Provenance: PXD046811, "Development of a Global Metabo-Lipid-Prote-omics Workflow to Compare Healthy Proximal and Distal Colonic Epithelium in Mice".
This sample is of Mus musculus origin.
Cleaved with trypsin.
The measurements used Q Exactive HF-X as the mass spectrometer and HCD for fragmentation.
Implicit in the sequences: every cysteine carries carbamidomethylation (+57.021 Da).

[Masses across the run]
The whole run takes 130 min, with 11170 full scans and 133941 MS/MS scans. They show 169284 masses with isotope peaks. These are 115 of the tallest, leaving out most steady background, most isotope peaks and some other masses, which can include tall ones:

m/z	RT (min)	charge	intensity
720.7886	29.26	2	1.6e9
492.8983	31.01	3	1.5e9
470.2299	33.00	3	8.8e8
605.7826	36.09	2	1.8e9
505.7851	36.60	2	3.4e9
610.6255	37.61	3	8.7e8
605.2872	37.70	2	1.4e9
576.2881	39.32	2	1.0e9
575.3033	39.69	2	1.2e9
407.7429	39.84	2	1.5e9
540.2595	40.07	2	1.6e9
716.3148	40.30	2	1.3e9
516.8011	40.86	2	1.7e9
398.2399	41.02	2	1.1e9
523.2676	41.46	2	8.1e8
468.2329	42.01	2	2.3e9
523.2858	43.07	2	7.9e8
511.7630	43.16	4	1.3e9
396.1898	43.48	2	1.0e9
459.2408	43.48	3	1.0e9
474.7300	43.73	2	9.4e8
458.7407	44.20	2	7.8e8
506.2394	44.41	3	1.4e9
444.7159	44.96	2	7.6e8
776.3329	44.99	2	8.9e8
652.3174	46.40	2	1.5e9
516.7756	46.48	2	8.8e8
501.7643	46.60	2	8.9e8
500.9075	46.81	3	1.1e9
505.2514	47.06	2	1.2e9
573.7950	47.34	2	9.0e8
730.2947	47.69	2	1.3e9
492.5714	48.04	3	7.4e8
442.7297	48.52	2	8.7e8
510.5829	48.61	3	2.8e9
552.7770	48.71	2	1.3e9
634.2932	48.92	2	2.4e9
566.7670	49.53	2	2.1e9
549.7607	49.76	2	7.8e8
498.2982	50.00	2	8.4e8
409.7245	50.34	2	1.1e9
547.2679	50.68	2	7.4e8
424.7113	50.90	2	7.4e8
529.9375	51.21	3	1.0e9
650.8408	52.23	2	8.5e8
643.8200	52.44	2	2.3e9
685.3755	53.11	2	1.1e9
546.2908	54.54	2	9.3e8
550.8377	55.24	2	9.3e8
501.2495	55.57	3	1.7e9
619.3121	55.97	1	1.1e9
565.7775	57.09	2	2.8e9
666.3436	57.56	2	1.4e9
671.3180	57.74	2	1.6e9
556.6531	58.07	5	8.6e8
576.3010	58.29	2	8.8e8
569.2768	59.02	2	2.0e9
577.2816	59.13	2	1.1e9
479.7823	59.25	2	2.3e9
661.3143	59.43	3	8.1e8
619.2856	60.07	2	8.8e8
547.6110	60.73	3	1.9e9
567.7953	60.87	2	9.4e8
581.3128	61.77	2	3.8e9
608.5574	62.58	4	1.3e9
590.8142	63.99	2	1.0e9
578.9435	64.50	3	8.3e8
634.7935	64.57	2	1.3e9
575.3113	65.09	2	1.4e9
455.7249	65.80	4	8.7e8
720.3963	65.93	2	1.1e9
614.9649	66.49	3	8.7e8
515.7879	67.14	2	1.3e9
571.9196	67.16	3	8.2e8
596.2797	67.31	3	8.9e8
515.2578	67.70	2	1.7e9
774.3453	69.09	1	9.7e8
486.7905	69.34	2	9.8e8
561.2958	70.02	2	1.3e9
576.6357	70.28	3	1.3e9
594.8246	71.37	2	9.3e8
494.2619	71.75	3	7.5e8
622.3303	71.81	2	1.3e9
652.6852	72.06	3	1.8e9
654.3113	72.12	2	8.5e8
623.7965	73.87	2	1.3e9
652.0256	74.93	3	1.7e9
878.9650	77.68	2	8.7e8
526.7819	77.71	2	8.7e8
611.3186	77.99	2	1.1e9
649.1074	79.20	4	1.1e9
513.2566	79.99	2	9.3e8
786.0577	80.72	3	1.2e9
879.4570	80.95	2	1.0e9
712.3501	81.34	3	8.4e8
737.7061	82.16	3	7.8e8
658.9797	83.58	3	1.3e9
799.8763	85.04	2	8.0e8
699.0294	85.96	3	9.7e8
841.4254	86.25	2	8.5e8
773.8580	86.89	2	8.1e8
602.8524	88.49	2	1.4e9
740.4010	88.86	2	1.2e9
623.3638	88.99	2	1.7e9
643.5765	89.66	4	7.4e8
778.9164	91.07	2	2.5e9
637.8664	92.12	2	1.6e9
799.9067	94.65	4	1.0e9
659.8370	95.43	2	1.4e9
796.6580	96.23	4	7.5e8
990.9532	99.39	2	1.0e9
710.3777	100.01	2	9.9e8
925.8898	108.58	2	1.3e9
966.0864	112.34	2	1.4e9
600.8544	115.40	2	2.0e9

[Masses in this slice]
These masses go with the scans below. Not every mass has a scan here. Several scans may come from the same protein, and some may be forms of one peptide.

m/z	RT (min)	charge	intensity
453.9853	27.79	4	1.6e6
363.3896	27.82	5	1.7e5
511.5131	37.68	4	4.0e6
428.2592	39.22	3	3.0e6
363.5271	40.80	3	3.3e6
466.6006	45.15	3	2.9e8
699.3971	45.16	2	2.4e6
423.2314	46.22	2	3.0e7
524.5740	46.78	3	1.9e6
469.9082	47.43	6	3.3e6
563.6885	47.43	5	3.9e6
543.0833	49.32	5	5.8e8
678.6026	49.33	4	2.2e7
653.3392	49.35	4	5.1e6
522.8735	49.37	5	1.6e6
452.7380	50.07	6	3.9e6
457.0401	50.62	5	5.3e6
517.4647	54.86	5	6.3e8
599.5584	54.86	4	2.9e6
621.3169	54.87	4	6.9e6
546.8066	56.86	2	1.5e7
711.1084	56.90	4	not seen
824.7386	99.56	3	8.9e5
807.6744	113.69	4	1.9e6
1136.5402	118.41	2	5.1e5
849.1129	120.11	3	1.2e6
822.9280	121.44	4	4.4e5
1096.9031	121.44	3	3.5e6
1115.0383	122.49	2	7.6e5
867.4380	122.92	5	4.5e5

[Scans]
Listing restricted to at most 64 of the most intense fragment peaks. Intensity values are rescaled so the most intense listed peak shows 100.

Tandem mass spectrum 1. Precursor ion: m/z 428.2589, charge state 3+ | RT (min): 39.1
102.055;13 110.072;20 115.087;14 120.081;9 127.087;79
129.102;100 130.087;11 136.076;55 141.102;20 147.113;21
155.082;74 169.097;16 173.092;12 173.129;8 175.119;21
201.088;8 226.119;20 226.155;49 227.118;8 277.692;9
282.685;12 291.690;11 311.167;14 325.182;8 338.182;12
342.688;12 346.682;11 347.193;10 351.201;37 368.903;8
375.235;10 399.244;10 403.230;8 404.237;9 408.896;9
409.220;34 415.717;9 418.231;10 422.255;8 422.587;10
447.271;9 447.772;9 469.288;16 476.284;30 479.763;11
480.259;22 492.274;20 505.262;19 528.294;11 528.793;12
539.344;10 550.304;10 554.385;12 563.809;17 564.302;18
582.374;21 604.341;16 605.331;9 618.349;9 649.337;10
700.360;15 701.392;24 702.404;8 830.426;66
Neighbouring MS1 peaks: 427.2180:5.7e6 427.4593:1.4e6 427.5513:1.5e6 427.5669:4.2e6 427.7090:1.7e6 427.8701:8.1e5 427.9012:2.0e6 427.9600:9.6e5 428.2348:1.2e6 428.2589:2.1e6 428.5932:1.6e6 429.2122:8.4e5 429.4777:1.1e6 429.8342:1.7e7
Peptide call: SRPKLPQTLSR (firm, 99%)
Source protein: Anterior gradient protein 2 homolog (Agr2, O88312)
Fragment ions: 175.119 y1; 282.685 b5-H2O++; 291.690 b5++; 342.688 y6-NH3++; 351.201 y6++; 375.235 y3; 399.244 y10+++; 422.255 parent-H2O+++; 422.587 parent-NH3+++; 469.288 b4; 476.284 y4; 582.374 b5; 604.341 y5; 701.392 y6

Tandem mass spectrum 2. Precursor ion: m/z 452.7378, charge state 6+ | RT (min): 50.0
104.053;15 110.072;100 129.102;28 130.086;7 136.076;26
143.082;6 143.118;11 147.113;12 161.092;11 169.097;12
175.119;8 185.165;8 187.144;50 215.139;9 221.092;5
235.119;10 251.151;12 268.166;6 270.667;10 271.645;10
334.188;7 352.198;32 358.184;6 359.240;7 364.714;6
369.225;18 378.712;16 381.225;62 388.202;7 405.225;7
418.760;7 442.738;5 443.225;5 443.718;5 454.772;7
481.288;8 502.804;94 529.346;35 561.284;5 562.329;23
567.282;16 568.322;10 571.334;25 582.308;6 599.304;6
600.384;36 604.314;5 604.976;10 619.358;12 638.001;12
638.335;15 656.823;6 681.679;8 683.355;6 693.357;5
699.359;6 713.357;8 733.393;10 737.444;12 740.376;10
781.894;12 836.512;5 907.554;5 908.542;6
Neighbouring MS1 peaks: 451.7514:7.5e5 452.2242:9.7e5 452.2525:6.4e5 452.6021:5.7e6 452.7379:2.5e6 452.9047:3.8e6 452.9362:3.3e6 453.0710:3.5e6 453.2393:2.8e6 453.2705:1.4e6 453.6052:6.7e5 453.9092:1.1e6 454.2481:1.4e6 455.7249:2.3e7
Peptide call: TSNRPLMVIHHLDECPHSQALKK (good, 90%)
Source protein: Anterior gradient protein 2 homolog (Agr2, O88312)
Fragment ions: 104.053 imm M; 110.072 imm H; 129.102 y1-H2O; 130.086 y1-NH3; 147.113 y1; 161.092 a2; 358.184 internal SNR; 454.772 y8++; 481.288 internal NRPL; 567.282 y14+++; 599.304 y10++; 604.976 y15+++; 638.001 y16+++; 638.335 y16+++ M+1; 656.823 y11++; 681.679 y17+++; 713.357 y12++; 781.894 y13++; 908.542 y8

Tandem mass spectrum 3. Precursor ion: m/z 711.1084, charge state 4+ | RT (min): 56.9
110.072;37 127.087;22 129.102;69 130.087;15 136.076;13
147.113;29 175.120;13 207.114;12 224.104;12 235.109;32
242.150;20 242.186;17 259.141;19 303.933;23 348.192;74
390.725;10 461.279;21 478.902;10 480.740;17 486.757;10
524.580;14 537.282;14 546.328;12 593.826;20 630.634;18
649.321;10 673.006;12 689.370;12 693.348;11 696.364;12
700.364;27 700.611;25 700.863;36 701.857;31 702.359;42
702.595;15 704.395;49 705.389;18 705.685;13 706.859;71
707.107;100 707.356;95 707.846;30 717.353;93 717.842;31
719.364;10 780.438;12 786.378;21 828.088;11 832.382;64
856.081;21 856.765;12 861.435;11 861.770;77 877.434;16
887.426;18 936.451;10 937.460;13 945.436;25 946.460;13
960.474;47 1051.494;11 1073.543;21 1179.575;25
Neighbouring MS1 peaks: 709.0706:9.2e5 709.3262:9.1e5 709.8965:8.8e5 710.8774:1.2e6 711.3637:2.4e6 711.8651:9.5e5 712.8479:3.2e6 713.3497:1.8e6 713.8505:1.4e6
Peptide call: SK(carb)TSNRPLMVIHHLDECPHSQALK (speculative, 25%); alternatively (carb)-SKTSNRPLMVIHHLDECPHSQALK (speculative, 15%)
Too few site-determining ions to place the modification firmly.
Source protein: Anterior gradient protein 2 homolog (Agr2, O88312), if the peptide is right
Fragment ions (first sequence): 110.072 imm H; 129.102 y1-H2O; 130.087 y1-NH3; 147.113 y1; 242.186 y2-H2O; 259.141 b2; 390.725 y7++; 478.902 y12+++; 524.580 y13+++; 546.328 y5; 649.321 y11++; 689.370 a6; 706.859 parent-NH3++++; 707.107 parent-NH3++++ M+1; 707.356 parent-NH3++++ M+2; 717.353 b6; 717.842 y12++; 780.438 y7; 786.378 y13++; 828.088 y21+++; 861.770 y22+++; 1051.494 y9-H2O

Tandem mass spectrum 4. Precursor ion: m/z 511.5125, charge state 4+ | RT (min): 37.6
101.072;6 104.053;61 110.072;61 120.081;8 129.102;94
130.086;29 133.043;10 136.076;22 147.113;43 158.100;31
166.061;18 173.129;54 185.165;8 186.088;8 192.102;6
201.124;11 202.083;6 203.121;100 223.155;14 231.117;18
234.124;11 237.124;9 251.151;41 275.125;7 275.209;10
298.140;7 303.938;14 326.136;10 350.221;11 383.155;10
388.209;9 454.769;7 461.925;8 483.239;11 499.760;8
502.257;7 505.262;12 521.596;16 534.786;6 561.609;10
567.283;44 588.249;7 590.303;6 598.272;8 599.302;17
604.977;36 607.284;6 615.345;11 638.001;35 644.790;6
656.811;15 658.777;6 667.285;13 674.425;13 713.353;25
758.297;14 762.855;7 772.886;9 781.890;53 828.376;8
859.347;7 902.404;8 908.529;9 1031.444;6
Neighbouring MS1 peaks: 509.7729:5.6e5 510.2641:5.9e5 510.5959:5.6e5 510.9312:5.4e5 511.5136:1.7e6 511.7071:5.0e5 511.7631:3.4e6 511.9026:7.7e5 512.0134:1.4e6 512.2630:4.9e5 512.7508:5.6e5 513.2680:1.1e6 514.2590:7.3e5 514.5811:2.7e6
Against scan 2, this peptide measures about 668.36 Da lighter. The peaks in common include scan 2's y8++, y10++, y11++, y12++, y13++, y14+++, y15+++ and y16+++.
Peptide call: MVIHHLDECPHSQALKK (firm, 99%)
Source protein: Anterior gradient protein 2 homolog (Agr2, O88312)
Fragment ions: 101.072 imm Q; 104.053 imm M; 110.072 imm H; 129.102 y1-H2O; 130.086 y1-NH3; 133.043 imm C(cam); 147.113 y1; 203.121 a2; 223.155 internal IH-CO; 231.117 b2; 251.151 internal IH; 275.125 internal HH; 275.209 y2; 350.221 internal VIH; 388.209 internal IHH; 454.769 y8++; 521.596 y13+++; 534.786 y9++; 567.283 y14+++; 590.303 y10-H2O++; 599.302 y10++; 604.977 y15+++; 638.001 y16+++; 656.811 y11++; 674.425 y6; 713.353 y12++; 772.886 y13-H2O++; 781.890 y13++; 828.376 b14++; 908.529 y8

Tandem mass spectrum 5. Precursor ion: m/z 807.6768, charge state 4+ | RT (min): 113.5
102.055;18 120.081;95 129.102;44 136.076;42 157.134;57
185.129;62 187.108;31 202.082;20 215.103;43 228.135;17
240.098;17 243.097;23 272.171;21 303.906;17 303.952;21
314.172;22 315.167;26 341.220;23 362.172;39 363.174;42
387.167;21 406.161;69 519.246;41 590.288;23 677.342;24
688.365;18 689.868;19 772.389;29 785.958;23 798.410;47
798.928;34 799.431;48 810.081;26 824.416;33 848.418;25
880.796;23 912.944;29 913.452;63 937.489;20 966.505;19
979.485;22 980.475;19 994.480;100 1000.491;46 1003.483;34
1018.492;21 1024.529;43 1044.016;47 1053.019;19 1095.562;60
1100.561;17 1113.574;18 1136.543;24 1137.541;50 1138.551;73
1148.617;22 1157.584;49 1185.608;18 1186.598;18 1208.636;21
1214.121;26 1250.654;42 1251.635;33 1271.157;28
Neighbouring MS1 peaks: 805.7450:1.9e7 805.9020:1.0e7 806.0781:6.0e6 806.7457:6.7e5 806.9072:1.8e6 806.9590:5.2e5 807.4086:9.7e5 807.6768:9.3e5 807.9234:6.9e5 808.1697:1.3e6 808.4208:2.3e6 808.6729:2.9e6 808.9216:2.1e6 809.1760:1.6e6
Peptide call: no confident match

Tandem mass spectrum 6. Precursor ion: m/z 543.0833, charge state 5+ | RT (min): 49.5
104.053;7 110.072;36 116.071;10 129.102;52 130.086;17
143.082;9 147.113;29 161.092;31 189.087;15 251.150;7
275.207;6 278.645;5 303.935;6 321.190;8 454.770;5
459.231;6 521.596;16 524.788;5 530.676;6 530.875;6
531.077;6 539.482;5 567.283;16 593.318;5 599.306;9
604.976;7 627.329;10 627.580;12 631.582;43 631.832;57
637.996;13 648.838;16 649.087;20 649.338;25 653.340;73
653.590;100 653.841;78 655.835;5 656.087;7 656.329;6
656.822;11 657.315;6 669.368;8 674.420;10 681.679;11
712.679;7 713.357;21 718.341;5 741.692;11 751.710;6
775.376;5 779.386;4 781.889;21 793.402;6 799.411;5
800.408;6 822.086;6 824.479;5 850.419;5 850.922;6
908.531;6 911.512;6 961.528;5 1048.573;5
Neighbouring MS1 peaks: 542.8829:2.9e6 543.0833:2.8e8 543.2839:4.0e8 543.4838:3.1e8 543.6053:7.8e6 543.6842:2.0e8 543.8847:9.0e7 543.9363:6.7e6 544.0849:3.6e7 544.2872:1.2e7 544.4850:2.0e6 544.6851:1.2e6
Same neutral mass as scan 2, in a different charge state. Shared peaks include scan 2's y10++, y11++, y12++, y13++, y14+++, y15+++, y16+++ and y17+++.
Peptide call: TSNRPLMVIHHLDECPHSQALKK (firm, 99%)
Source protein: Anterior gradient protein 2 homolog (Agr2, O88312)
Fragment ions: 104.053 imm M; 110.072 imm H; 129.102 y1-H2O; 130.086 y1-NH3; 147.113 y1; 161.092 a2; 189.087 b2; 275.207 y2; 278.645 b5++; 454.770 y8++; 459.231 b4; 521.596 y13+++; 539.482 parent-H2O^5; 567.283 y14+++; 599.306 y10++; 604.976 y15+++; 637.996 y16+++; 656.822 y11++; 669.368 b6; 674.420 y6; 681.679 y17+++; 713.357 y12++; 775.376 b20+++; 781.889 y13++; 800.408 b7; 850.419 y14++; 850.922 y14++ M+1; 908.531 y8

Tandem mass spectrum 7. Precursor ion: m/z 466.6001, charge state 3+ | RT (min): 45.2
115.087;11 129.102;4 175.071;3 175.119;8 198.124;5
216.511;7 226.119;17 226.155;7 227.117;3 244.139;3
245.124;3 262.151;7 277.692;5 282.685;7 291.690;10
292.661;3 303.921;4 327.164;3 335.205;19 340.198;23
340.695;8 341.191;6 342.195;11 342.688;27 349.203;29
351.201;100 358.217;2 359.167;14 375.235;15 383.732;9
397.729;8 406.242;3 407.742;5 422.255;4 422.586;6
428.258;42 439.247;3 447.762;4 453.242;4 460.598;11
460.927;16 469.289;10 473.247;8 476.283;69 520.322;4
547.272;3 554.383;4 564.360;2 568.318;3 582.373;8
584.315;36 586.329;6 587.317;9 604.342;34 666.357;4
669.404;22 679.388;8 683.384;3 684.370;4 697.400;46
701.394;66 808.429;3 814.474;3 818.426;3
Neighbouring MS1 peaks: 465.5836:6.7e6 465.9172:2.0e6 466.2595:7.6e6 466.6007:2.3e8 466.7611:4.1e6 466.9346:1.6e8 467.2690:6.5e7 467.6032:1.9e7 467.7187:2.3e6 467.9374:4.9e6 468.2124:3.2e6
Against scan 1, the neutral mass is about 115.02 Da heavier. The peaks in common include scan 1's y1, y3, y4, y5, y6 and y6++. Shifted by that mass, divided by the ion's charge: that scan's b4 to 584.315 (b5 here), b5 to 697.400 (b6 here), b5++ to 349.203 (b6++ here).
Peptide call: DSRPKLPQTLSR (firm, 99%)
Source protein: Anterior gradient protein 2 homolog (Agr2, O88312)
Fragment ions: 175.071 a2; 175.119 y1; 198.124 internal PQ-CO; 226.119 internal PQ; 226.155 internal PK; 244.139 y2-H2O; 245.124 y2-NH3; 262.151 y2; 292.661 b5++; 327.164 internal PQT; 340.198 b6-H2O++; 341.191 internal SRP; 342.195 y6-H2O++; 342.688 y6-NH3++; 349.203 b6++; 351.201 y6++; 359.167 b3; 375.235 y3; 397.729 b7++; 407.742 y7++; 428.258 y11+++; 453.242 b8-NH3++; 460.598 parent-H2O+++; 460.927 parent-NH3+++; 469.289 internal SRPK; 476.283 y4; 520.322 y9++; 584.315 b5; 586.329 y5-H2O; 587.317 y5-NH3; 604.342 y5; 669.404 a6; 679.388 b6-H2O; 683.384 y6-H2O; 684.370 y6-NH3; 697.400 b6; 701.394 y6; 814.474 y7

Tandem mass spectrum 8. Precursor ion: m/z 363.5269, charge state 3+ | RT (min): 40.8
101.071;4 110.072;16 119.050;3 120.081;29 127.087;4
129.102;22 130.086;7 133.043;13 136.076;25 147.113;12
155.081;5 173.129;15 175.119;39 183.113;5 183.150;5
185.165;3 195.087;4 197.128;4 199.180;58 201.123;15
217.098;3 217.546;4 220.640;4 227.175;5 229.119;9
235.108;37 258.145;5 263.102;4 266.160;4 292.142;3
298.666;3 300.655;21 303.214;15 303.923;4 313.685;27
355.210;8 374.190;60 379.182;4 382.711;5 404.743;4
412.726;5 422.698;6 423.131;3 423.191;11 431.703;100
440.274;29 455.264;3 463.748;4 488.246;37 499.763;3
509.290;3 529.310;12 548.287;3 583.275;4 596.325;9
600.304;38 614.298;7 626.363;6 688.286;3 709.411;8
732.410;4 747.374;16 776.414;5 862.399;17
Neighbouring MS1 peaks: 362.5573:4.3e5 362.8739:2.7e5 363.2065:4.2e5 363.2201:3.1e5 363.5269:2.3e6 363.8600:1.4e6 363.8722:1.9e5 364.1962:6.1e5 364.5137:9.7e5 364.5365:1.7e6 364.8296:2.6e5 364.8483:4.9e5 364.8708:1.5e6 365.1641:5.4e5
Peptide call: LIDFCHKR (firm, 99%)
Source protein: 1,5-anhydro-D-fructose reductase (Akr1e2, Q9DCT1)
Fragment ions: 110.072 imm H; 120.081 imm F; 133.043 imm C(cam); 175.119 y1; 199.180 a2; 201.123 internal ID-CO; 220.640 y3++; 227.175 b2; 229.119 internal ID; 235.108 internal DF-CO; 263.102 internal DF; 266.160 internal HK; 292.142 y4-NH3++; 300.655 y4++; 303.214 y2; 374.190 y5++; 422.698 y6-H2O++; 423.131 internal DFC; 423.191 y6-NH3++; 431.703 y6++; 440.274 y3; 488.246 y7++; 583.275 y4-NH3; 600.304 y4; 747.374 y5; 862.399 y6

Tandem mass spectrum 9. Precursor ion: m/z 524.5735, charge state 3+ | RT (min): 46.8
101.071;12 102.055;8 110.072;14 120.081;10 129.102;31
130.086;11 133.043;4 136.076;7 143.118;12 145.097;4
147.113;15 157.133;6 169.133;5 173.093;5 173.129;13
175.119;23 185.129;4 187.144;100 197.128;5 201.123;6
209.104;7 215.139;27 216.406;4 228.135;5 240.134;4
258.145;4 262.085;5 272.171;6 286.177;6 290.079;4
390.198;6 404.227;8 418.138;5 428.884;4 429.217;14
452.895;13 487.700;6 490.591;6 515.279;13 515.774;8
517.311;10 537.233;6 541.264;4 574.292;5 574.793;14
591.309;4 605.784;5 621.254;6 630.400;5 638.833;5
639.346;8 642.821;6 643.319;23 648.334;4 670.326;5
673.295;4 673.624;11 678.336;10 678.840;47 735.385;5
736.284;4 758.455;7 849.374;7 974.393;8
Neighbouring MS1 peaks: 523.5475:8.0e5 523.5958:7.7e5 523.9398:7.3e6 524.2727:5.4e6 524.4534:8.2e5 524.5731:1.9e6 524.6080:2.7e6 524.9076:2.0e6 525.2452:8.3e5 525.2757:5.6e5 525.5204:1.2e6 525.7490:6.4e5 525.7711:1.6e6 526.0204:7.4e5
Peptide call: LNEAAVGNCAEHMR (good, 90%)
Source protein: Coiled-coil-helix-coiled-coil-helix domain-containing protein 5 (Chchd5, Q9CQP3)
Fragment ions: 102.055 imm E; 110.072 imm H; 133.043 imm C(cam); 175.119 y1; 228.135 b2; 487.700 y8++; 537.233 y9++; 974.393 y8

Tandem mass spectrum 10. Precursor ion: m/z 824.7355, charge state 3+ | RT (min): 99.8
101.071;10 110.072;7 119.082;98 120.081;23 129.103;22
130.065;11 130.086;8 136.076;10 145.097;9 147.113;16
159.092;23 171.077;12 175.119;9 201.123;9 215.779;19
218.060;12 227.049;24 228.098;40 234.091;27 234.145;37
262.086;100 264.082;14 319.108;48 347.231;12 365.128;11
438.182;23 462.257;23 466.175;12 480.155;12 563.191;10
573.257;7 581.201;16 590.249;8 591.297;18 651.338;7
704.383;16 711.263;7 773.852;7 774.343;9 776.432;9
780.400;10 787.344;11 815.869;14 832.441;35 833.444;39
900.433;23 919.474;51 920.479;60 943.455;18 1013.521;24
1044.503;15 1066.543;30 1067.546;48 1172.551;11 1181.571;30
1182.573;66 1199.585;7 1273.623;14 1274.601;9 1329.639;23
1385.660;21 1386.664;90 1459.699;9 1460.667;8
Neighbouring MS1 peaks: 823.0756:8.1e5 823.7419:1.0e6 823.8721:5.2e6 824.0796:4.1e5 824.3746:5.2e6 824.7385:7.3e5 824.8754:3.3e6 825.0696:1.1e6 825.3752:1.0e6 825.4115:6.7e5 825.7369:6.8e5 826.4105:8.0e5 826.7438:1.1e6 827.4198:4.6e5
Peptide call: SRGWGDQLIWTQTYEEALYR (firm, 99%)
Source protein: Anterior gradient protein 2 homolog (Agr2, O88312)
Fragment ions: 101.071 imm Q; 136.076 imm Y; 159.092 imm W; 175.119 y1; 591.297 b10-H2O++; 651.338 y5; 780.400 y6; 787.344 b7; 900.433 b8; 943.455 y7; 1013.521 b9; 1044.503 y8; 1172.551 y9; 1181.571 b10-H2O; 1182.573 b10-NH3; 1199.585 b10; 1273.623 y10; 1459.699 y11

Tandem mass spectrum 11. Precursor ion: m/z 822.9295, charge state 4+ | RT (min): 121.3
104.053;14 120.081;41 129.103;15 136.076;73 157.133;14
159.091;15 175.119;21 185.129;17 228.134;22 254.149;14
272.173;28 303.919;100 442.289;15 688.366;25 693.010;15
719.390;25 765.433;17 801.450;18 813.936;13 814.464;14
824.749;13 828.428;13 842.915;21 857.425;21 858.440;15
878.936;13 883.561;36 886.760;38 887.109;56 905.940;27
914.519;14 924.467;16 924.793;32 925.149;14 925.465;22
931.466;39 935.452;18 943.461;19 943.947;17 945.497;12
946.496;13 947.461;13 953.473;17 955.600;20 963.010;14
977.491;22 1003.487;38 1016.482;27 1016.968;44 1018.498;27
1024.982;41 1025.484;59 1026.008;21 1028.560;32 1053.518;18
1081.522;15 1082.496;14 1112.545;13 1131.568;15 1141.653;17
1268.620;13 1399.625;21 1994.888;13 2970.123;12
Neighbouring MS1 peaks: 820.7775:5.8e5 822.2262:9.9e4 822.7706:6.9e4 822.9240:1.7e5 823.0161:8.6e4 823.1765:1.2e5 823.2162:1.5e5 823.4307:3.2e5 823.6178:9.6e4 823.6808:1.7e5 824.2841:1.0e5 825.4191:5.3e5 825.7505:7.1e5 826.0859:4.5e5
Peptide call: LAEQFVLLNLVYETTDK(carb)HLSPDGQYVPR (good, 85%)
Source protein: Anterior gradient protein 2 homolog (Agr2, O88312)
Fragment ions: 120.081 imm F; 136.076 imm Y; 157.133 a2; 175.119 y1; 185.129 b2; 272.173 y2; 688.366 b6; 719.390 y6; 801.450 b7; 878.936 y15++; 914.519 b8; 931.466 y8; 943.461 y16++; 1016.482 y17-NH3++; 1018.498 y9; 1024.982 y17++; 1025.484 y17++ M+1; 1028.560 b9; 1131.568 y10; 1141.653 b10; 1268.620 y11

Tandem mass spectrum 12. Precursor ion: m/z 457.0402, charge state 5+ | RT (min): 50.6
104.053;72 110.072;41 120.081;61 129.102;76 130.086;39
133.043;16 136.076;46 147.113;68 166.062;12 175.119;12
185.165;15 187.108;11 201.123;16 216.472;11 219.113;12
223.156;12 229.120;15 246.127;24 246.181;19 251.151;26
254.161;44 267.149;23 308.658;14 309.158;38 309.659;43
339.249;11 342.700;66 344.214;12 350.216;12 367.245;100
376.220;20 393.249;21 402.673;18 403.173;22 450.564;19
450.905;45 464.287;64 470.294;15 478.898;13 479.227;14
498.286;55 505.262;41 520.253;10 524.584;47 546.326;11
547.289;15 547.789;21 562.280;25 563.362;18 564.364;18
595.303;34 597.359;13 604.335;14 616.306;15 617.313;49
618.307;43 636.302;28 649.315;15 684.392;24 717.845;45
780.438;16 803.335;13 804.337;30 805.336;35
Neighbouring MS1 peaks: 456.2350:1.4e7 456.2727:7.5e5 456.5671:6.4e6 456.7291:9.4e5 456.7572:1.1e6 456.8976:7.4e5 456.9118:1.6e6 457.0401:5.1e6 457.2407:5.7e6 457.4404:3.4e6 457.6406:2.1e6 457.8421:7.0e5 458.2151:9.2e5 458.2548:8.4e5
Peptide call: RPLMVIHHLDECPHSQALK (firm, 99%)
Source protein: Anterior gradient protein 2 homolog (Agr2, O88312)
Fragment ions: 104.053 imm M; 110.072 imm H; 129.102 y1-H2O; 130.086 y1-NH3; 133.043 imm C(cam); 147.113 y1; 175.119 b3-H2O++; 254.161 b2; 339.249 a3; 350.216 b3-NH3; 367.245 b3; 470.294 a4; 478.898 y12+++; 498.286 b4; 524.584 y13+++; 546.326 y5; 562.280 y14+++; 595.303 y15+++; 597.359 b5; 649.315 y11++; 717.845 y12++; 780.438 y7

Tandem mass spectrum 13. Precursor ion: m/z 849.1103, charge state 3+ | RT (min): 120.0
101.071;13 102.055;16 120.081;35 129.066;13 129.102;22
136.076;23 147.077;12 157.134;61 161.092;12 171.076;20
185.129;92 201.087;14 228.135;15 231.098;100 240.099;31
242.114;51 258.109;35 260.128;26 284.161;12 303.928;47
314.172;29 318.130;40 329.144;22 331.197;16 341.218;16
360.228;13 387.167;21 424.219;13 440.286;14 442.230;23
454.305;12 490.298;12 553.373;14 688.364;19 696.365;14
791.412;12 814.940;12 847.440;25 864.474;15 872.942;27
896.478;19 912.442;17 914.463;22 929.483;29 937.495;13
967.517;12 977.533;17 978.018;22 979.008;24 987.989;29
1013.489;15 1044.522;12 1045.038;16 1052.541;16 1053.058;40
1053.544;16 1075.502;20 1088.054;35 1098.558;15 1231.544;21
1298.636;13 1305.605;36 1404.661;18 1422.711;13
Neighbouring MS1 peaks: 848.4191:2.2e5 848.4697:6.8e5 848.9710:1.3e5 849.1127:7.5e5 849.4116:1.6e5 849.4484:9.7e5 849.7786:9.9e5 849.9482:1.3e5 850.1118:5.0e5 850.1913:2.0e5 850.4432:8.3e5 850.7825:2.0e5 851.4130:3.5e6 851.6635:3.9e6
Peptide call: LAEQFVLLNLVYETTDKHLSPD (firm, 99%)
Source protein: Anterior gradient protein 2 homolog (Agr2, O88312)
Fragment ions: 101.071 imm Q; 102.055 imm E; 120.081 imm F; 136.076 imm Y; 157.134 a2; 185.129 b2; 201.087 internal AE; 228.135 internal LN; 231.098 y2; 240.099 internal EQ-H2O; 258.109 internal EQ; 314.172 b3; 318.130 y3; 329.144 internal AEQ; 341.218 internal LLN; 360.228 internal FVL; 424.219 b4-H2O; 440.286 internal VLLN; 442.230 b4; 454.305 internal LLNL; 688.364 b6; 696.365 y6; 872.942 y15++; 912.442 y8; 929.483 y16++; 979.008 y17++; 1013.489 y9; 1052.541 y18++; 1305.605 y11; 1404.661 y12

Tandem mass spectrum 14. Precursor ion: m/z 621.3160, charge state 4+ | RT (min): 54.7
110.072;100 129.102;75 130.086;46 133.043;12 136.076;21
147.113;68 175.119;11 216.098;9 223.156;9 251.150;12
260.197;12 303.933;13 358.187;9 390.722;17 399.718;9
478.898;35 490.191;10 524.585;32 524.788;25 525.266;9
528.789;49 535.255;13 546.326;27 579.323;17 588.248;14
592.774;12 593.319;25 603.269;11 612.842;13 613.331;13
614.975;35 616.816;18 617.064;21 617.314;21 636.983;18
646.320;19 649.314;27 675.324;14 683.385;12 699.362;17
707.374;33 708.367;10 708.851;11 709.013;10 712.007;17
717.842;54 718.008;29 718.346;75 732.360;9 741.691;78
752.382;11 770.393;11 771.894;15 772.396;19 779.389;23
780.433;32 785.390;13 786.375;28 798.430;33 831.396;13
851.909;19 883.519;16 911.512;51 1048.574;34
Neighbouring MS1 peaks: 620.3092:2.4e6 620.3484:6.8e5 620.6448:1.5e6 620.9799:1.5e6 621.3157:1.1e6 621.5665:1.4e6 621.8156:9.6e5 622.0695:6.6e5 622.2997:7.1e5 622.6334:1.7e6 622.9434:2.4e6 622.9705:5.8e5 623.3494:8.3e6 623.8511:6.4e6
Relative to scan 12, this peptide measures about 201.07 Da heavier. Recurring here: scan 12's y1, y5, y7, y11++, y12++, y12+++ and y13+++. Moved by the same mass: that scan's b4 to 699.362 (b6 here), b5 to 798.430 (b7 here).
Peptide call: SNRPLMVIHHLDECPHSQALK (firm, 99%)
Source protein: Anterior gradient protein 2 homolog (Agr2, O88312)
Fragment ions: 110.072 imm H; 129.102 y1-H2O; 130.086 y1-NH3; 133.043 imm C(cam); 147.113 y1; 216.098 internal SQ; 223.156 internal IH-CO; 251.150 internal IH; 260.197 y2; 358.187 b3; 390.722 y7++; 399.718 b7++; 478.898 y12+++; 524.585 y13+++; 524.788 b9++; 535.255 y9++; 546.326 y5; 592.774 y10++; 593.319 b10++; 616.816 parent-H2O++++; 617.064 parent-NH3++++; 617.314 parent-NH3++++ M+1; 646.320 b16+++; 649.314 y11++; 675.324 b17+++; 683.385 y6; 699.362 b6; 707.374 b12++; 717.842 y12++; 718.008 b18+++; 718.346 y12++ M+1; 741.691 b19+++; 771.894 b13++; 772.396 b13++ M+1; 779.389 b20+++; 780.433 y7; 786.375 y13++; 798.430 b7; 851.909 b14++; 883.519 a8; 911.512 b8; 1048.574 b9

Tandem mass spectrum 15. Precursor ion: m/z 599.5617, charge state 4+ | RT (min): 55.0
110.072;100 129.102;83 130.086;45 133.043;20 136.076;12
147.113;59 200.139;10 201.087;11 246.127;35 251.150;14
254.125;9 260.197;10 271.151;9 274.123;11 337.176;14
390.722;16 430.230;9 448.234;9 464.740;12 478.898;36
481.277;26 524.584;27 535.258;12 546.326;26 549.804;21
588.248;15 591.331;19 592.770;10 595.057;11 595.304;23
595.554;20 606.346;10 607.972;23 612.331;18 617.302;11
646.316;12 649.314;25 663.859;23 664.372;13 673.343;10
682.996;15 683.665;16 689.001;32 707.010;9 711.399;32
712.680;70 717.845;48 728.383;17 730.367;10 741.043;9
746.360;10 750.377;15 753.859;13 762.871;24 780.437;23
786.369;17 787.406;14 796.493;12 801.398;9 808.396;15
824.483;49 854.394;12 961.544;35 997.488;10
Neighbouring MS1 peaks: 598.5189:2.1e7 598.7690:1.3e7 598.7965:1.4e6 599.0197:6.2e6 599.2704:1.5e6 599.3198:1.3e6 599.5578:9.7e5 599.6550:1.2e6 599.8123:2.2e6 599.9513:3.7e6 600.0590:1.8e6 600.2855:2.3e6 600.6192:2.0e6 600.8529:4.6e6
Against scan 14, this peptide measures about 87.02 Da lighter. The two peak together, so the shorter may have broken off the longer in the ion source. Recurring here: that scan's y7++, y9++, y10++, y11++, y12++, y12+++, y13++ and y13+++. Moved by the same mass, divided by the ion's charge: scan 14's b6 to 612.331 (b5 here), b7 to 711.399 (b6 here), b8 to 824.483 (b7 here), b9 to 961.544 (b8 here), b9++ to 481.277 (b8++ here).
Peptide call: NRPLMVIHHLDECPHSQALK (firm, 99%)
Source protein: Anterior gradient protein 2 homolog (Agr2, O88312)
Fragment ions: 110.072 imm H; 129.102 y1-H2O; 130.086 y1-NH3; 133.043 imm C(cam); 147.113 y1; 251.150 internal IH; 254.125 b2-NH3; 260.197 y2; 271.151 b2; 390.722 y7++; 478.898 y12+++; 481.277 b8++; 524.584 y13+++; 535.258 y9++; 546.326 y5; 549.804 b9++; 592.770 y10++; 595.057 parent-H2O++++; 595.304 y15+++; 606.346 b10++; 612.331 b5; 617.302 b15+++; 646.316 b16+++; 649.314 y11++; 663.859 b11++; 689.001 b17+++; 711.399 b6; 712.680 b18+++; 717.845 y12++; 728.383 b12++; 750.377 b19+++; 780.437 y7; 786.369 y13++; 808.396 b13++; 824.483 b7; 961.544 b8

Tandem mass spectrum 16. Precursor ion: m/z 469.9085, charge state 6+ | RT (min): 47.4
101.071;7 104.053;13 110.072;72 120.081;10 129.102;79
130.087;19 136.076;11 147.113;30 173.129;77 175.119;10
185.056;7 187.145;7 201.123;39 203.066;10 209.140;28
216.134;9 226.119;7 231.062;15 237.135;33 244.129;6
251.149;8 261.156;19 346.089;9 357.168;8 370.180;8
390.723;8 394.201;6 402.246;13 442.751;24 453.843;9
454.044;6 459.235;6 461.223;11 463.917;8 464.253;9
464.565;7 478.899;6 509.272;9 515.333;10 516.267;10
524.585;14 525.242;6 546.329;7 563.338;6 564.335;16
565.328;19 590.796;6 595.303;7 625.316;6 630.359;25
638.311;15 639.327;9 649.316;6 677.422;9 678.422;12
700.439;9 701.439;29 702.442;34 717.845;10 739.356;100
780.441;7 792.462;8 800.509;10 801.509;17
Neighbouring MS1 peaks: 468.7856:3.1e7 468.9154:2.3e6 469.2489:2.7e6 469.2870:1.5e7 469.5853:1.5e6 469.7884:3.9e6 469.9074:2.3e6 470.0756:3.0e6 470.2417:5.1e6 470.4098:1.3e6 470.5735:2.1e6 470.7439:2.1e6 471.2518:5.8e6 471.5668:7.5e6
Compared with scan 14, this peptide measures about 332.17 Da heavier. Recurring here: that scan's y1, y5, y7, y7++, y11++, y12++, y12+++ and y13+++.
Peptide call: SKTSNRPLM(ox)VIHHLDECPHSQALK (good, 90%)
Source protein: Anterior gradient protein 2 homolog (Agr2, O88312)
Fragment ions: 101.071 imm Q; 104.053 imm M; 110.072 imm H; 129.102 y1-H2O; 130.087 y1-NH3; 147.113 y1; 216.134 b2; 390.723 y7++; 442.751 b8++; 459.235 internal TSNR; 478.899 y12+++; 516.267 b9++; 524.585 y13+++; 546.329 y5; 595.303 y15+++; 649.316 y11++; 717.845 y12++; 780.441 y7

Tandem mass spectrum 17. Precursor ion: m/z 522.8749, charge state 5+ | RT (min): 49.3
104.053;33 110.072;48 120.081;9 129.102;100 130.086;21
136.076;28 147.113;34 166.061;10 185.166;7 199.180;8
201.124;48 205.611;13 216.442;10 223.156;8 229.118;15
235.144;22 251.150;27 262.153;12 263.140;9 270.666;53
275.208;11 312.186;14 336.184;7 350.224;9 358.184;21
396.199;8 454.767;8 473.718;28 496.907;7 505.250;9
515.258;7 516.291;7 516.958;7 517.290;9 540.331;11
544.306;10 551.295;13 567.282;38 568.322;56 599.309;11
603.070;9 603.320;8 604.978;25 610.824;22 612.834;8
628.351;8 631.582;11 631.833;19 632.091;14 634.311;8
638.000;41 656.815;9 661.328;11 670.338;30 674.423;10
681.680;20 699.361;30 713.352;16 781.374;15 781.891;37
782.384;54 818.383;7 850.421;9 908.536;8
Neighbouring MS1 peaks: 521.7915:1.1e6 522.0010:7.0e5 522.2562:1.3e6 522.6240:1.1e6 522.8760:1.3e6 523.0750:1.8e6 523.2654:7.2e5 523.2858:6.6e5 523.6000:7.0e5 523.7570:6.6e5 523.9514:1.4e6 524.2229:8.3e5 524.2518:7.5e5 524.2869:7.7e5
Against scan 6, the neutral mass is about 101.04 Da lighter. The peaks in common include that scan's y10++, y11++, y13++, y14++, y14+++, y15+++, y16+++ and y17+++. Shifted by that mass: scan 6's b4 to 358.184 (b3 here), b6 to 568.322 (b5 here), b7 to 699.361 (b6 here).
Peptide call: SNRPLMVIHHLDECPHSQALKK (firm, 99%)
Source protein: Anterior gradient protein 2 homolog (Agr2, O88312)
Fragment ions: 104.053 imm M; 110.072 imm H; 129.102 y1-H2O; 130.086 y1-NH3; 147.113 y1; 201.124 internal LD-CO; 223.156 internal IH-CO; 229.118 internal LD; 251.150 internal IH; 275.208 y2; 358.184 b3; 454.767 y8++; 551.295 b5-NH3; 567.282 y14+++; 568.322 b5; 599.309 y10++; 604.978 y15+++; 638.000 y16+++; 656.815 y11++; 674.423 y6; 681.680 y17+++; 699.361 b6; 781.891 y13++; 850.421 y14++; 908.536 y8

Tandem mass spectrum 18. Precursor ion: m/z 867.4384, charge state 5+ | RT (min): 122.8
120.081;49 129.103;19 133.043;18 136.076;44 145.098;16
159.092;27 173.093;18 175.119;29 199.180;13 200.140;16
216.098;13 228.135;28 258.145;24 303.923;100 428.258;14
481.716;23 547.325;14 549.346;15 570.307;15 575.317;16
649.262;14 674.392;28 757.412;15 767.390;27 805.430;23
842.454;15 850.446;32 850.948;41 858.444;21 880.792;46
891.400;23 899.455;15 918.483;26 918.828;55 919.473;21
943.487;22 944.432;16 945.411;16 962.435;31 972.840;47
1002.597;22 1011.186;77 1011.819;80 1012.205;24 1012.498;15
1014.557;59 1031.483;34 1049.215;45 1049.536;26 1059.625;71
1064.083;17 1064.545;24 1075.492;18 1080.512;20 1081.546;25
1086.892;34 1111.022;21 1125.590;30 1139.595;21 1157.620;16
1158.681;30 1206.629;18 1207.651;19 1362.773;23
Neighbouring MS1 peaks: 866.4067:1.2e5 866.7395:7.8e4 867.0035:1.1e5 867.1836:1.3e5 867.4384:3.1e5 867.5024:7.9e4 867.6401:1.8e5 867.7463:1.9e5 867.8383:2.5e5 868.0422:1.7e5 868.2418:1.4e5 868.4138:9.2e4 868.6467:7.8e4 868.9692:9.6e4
Peptide call: TACTNTLEALNLDYLDLYLIHWPMGFKPGEKDIPLDR (good, 90%)
Source protein: 1,5-anhydro-D-fructose reductase (Akr1e2, Q9DCT1)
Fragment ions: 120.081 imm F; 133.043 imm C(cam); 136.076 imm Y; 145.098 a2; 159.092 imm W; 173.093 b2; 175.119 y1; 570.307 y10++; 649.262 b6; 842.454 y21+++; 850.446 y15++; 850.948 y15++ M+1; 880.792 y22+++; 891.400 b8; 918.483 y23+++; 943.487 y16++; 945.411 b9-NH3; 962.435 b9; 972.840 y24+++; 1011.186 y25+++; 1086.892 y27+++; 1139.595 y10; 1206.629 y20++

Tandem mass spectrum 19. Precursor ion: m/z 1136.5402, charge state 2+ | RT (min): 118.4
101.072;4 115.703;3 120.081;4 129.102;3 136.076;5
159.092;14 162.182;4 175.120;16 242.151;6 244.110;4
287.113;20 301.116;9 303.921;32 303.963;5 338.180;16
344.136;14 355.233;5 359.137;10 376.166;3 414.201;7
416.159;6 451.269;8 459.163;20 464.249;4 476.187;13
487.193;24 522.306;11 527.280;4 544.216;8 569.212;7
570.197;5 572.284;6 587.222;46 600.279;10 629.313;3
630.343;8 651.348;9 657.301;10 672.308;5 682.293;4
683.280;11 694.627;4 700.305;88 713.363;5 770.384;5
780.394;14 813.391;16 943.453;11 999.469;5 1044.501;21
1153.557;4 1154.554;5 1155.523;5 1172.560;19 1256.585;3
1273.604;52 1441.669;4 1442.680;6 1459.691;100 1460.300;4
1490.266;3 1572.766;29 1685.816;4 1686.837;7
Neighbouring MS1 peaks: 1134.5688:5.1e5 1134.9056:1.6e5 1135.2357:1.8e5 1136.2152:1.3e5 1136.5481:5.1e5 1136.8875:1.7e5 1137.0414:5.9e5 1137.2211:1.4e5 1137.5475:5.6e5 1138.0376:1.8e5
Against scan 10, this peptide measures about 200.12 Da lighter. The peaks in common include that scan's y1, y5, y6, y7, y8, y9, y10 and y11. Moved by the same mass: that scan's b7 to 587.222 (b5 here), b8 to 700.305 (b6 here), b9 to 813.391 (b7 here), b10 to 999.469 (b8 here).
Peptide call: (carb)-GWGDQLIWTQTYEEALYR (good, 85%)
Source protein: Anterior gradient protein 2 homolog (Agr2, O88312)
Fragment ions: 101.072 imm Q; 136.076 imm Y; 159.092 imm W; 175.120 y1; 242.151 internal QL; 244.110 internal WG; 287.113 b2; 301.116 internal GDQ; 338.180 y2; 344.136 b3; 355.233 internal QLI; 359.137 internal WGD; 414.201 internal GDQL; 451.269 y3; 459.163 b4; 487.193 internal WGDQ; 522.306 y4; 569.212 b5-H2O; 570.197 b5-NH3; 587.222 b5; 651.348 y5; 672.308 a6; 682.293 b6-H2O; 683.280 b6-NH3; 700.305 b6; 780.394 y6; 813.391 b7; 943.453 y7; 999.469 b8; 1044.501 y8; 1154.554 y9-H2O; 1155.523 y9-NH3; 1172.560 y9; 1256.585 y10-NH3; 1273.604 y10; 1441.669 y11-H2O; 1442.680 y11-H2O M+1; 1459.691 y11; 1572.766 y12

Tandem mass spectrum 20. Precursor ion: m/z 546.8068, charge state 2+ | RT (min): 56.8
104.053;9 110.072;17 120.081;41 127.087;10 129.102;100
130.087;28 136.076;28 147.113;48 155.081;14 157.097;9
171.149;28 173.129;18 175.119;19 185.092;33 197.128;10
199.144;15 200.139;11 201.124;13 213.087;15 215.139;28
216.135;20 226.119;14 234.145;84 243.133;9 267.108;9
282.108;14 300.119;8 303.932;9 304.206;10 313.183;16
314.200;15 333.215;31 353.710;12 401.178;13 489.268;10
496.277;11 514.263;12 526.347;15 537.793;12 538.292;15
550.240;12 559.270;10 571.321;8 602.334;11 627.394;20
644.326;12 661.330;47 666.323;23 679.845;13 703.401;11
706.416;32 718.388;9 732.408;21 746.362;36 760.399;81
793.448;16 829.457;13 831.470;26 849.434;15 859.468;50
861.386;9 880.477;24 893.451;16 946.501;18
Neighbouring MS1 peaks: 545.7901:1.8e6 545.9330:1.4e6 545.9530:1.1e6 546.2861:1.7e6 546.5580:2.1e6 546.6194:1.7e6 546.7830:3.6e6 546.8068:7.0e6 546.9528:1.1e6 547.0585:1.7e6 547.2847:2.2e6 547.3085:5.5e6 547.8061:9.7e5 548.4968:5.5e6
Peptide call: REDLFVVSK (firm, 99%)
Source protein: 1,5-anhydro-D-fructose reductase (Akr1e2, Q9DCT1)
Fragment ions: 120.081 imm F; 129.102 y1-H2O; 130.087 y1-NH3; 147.113 y1; 216.135 y2-H2O; 234.145 y2; 333.215 y3; 401.178 b3; 514.263 b4; 538.292 parent-NH3++; 661.330 b5; 732.408 a6; 760.399 b6; 831.470 a7; 859.468 b7; 946.501 b8
Probably co-isolated: DPSSPLYSVK, 2+, precursor 546.78. Ions: 213.087 b2; 300.119 b3; 496.277 y4; 706.416 y6; 793.448 y7; 880.477 y8

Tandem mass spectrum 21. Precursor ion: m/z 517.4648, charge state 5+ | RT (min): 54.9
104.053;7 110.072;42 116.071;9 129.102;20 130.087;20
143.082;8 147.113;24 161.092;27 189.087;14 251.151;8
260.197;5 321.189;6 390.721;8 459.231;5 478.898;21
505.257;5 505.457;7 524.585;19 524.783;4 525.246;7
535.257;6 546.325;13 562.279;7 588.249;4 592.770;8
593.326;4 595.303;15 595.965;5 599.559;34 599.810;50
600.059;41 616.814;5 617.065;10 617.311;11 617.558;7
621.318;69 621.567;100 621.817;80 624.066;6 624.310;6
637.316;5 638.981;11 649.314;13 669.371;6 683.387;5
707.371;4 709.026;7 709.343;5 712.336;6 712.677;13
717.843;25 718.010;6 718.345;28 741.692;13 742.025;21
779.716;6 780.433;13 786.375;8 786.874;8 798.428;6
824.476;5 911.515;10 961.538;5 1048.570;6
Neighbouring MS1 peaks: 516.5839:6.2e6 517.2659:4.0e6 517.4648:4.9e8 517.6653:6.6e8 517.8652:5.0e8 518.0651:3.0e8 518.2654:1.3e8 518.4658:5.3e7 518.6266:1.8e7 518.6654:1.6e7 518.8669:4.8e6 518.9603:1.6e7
Compared with scan 14, this peptide measures about 101.05 Da heavier. The two peak together, so the shorter may have broken off the longer in the ion source. The peaks in common include scan 14's y7++, y9++, y10++, y11++, y12++, y12+++, y13++ and y13+++. Moved by the same mass: scan 14's b3 to 459.231 (b4 here).
Peptide call: TSNRPLMVIHHLDECPHSQALK (firm, 99%)
Source protein: Anterior gradient protein 2 homolog (Agr2, O88312)
Fragment ions: 104.053 imm M; 110.072 imm H; 129.102 y1-H2O; 130.087 y1-NH3; 147.113 y1; 161.092 a2; 189.087 b2; 260.197 y2; 390.721 y7++; 459.231 b4; 478.898 y12+++; 524.585 y13+++; 535.257 y9++; 546.325 y5; 562.279 y14+++; 592.770 y10++; 595.303 y15+++; 638.981 y16+++; 649.314 y11++; 669.371 b6; 683.387 y6; 709.026 y18+++; 717.843 y12++; 718.345 y12++ M+1; 780.433 y7; 786.375 y13++; 786.874 y13++ M+1

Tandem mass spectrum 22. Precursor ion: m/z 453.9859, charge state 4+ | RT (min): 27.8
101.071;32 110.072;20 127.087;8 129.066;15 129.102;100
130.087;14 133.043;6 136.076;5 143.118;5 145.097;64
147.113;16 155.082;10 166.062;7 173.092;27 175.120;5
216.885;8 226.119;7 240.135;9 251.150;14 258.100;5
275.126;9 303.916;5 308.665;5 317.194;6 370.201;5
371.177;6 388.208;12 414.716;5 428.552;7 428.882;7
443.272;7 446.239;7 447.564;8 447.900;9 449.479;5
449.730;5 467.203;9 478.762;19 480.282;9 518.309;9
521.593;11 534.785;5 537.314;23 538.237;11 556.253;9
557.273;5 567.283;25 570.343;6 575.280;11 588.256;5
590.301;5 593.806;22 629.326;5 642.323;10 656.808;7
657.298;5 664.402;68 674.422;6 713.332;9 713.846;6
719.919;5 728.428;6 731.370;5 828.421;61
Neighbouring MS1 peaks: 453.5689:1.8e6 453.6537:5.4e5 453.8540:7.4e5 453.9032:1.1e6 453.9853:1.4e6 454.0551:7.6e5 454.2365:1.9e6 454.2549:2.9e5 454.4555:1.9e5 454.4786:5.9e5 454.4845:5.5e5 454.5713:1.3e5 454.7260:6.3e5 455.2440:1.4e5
Against scan 4, the neutral mass is about 230.11 Da lighter. The peaks in common include that scan's y1, y6, y9++, y11++, y13+++ and y14+++. Shifted by that mass, divided by the ion's charge: scan 4's b14++ to 713.332 (b12++ here).
Peptide call: IHHLDECPHSQALKK (firm, 99%)
Source protein: Anterior gradient protein 2 homolog (Agr2, O88312)
Fragment ions: 101.071 imm Q; 110.072 imm H; 129.102 y1-H2O; 130.087 y1-NH3; 133.043 imm C(cam); 147.113 y1; 251.150 b2; 308.665 b5++; 370.201 b3-H2O; 388.208 b3; 449.479 parent-H2O++++; 449.730 parent-NH3++++; 521.593 y13+++; 534.785 y9++; 567.283 y14+++; 590.301 y10-H2O++; 656.808 y11++; 674.422 y6; 713.332 b12++

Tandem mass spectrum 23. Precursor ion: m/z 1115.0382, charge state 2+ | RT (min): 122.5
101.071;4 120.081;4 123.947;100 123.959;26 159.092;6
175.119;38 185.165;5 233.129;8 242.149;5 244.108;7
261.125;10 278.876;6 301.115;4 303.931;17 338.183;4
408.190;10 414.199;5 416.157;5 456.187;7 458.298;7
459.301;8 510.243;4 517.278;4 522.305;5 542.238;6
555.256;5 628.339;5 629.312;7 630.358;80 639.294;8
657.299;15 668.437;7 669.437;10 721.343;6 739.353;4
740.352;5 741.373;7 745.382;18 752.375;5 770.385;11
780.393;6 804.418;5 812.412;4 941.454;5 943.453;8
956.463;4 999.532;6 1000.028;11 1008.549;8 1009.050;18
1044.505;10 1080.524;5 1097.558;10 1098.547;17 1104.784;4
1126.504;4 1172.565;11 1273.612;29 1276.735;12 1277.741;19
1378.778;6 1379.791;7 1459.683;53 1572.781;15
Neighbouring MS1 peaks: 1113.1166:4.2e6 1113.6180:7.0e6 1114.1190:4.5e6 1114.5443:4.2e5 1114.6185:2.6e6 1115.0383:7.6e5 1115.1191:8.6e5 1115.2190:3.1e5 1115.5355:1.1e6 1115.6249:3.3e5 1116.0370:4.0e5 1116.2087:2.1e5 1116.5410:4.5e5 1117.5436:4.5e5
Against scan 19, the neutral mass is about 43.00 Da lighter. Shared peaks include scan 19's y4, y6, y7, y8, y9, y10, y11 and y12. Moved by the same mass: that scan's b2 to 244.108, b4 to 416.157, b6 to 657.299, b7 to 770.385, b8 to 956.463.
Peptide call: GWGDQLIWTQTYEEALYR (firm, 99%)
Source protein: Anterior gradient protein 2 homolog (Agr2, O88312)
Fragment ions: 101.071 imm Q; 159.092 imm W; 175.119 y1; 244.108 b2; 301.115 internal GDQ; 338.183 y2; 414.199 internal GDQL; 416.157 b4; 522.305 y4; 639.294 b6-H2O; 657.299 b6; 721.343 y11-H2O++; 752.375 b7-H2O; 770.385 b7; 780.393 y6; 943.453 y7; 956.463 b8; 1044.505 y8; 1172.565 y9; 1273.612 y10; 1459.683 y11; 1572.781 y12

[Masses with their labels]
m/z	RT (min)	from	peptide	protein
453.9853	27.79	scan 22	IHHLDECPHSQALKK	Agr2
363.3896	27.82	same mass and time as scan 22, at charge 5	IHHLDECPHSQALKK	Agr2
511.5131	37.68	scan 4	MVIHHLDECPHSQALKK	Agr2
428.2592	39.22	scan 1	SRPKLPQTLSR	Agr2
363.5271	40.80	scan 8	LIDFCHKR	Akr1e2
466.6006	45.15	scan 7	DSRPKLPQTLSR	Agr2
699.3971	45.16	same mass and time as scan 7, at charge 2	DSRPKLPQTLSR	Agr2
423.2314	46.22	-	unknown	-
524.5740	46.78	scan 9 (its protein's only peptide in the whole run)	LNEAAVGNCAEHMR	Chchd5 (rests on one peptide)
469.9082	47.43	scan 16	SKTSNRPLM(ox)VIHHLDECPHSQALK	Agr2
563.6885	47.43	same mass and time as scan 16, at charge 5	SKTSNRPLM(ox)VIHHLDECPHSQALK	Agr2
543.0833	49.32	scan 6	TSNRPLMVIHHLDECPHSQALKK	Agr2
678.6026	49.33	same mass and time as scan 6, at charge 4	TSNRPLMVIHHLDECPHSQALKK	Agr2
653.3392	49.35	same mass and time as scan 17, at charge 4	SNRPLMVIHHLDECPHSQALKK	Agr2
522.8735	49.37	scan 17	SNRPLMVIHHLDECPHSQALKK	Agr2
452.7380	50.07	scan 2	TSNRPLMVIHHLDECPHSQALKK	Agr2
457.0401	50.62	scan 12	RPLMVIHHLDECPHSQALK	Agr2
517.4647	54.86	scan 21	TSNRPLMVIHHLDECPHSQALK	Agr2
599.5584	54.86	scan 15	NRPLMVIHHLDECPHSQALK	Agr2
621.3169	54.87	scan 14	SNRPLMVIHHLDECPHSQALK	Agr2
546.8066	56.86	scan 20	REDLFVVSK	Akr1e2
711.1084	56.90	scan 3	SK(carb)TSNRPLMVIHHLDECPHSQALK (only a guess)	Agr2, if the peptide is right
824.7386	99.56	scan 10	SRGWGDQLIWTQTYEEALYR	Agr2
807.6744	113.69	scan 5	unknown	-
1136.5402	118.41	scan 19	(carb)-GWGDQLIWTQTYEEALYR	Agr2
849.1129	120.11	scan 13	LAEQFVLLNLVYETTDKHLSPD	Agr2
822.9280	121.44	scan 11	LAEQFVLLNLVYETTDK(carb)HLSPDGQYVPR	Agr2
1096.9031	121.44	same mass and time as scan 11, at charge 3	LAEQFVLLNLVYETTDK(carb)HLSPDGQYVPR	Agr2
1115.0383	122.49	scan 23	GWGDQLIWTQTYEEALYR	Agr2
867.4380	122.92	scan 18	TACTNTLEALNLDYLDLYLIHWPMGFKPGEKDIPLDR	Akr1e2

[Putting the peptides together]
- Scans 1, 2, 4, 6, 7, 10, 11, 12, 13, 14, 15, 16, 17, 19, 21, 22 and 23: 15 peptides of Anterior gradient protein 2 homolog (Agr2, O88312). These scans cover residues 35-89 and 100-127 of its 175 residues. Scan 3 may belong here too.
- Scans 8, 18 and 20: 3 peptides of 1,5-anhydro-D-fructose reductase (Akr1e2, Q9DCT1). These scans cover residues 61-69, 82-118 and 187-194 of its 301 residues.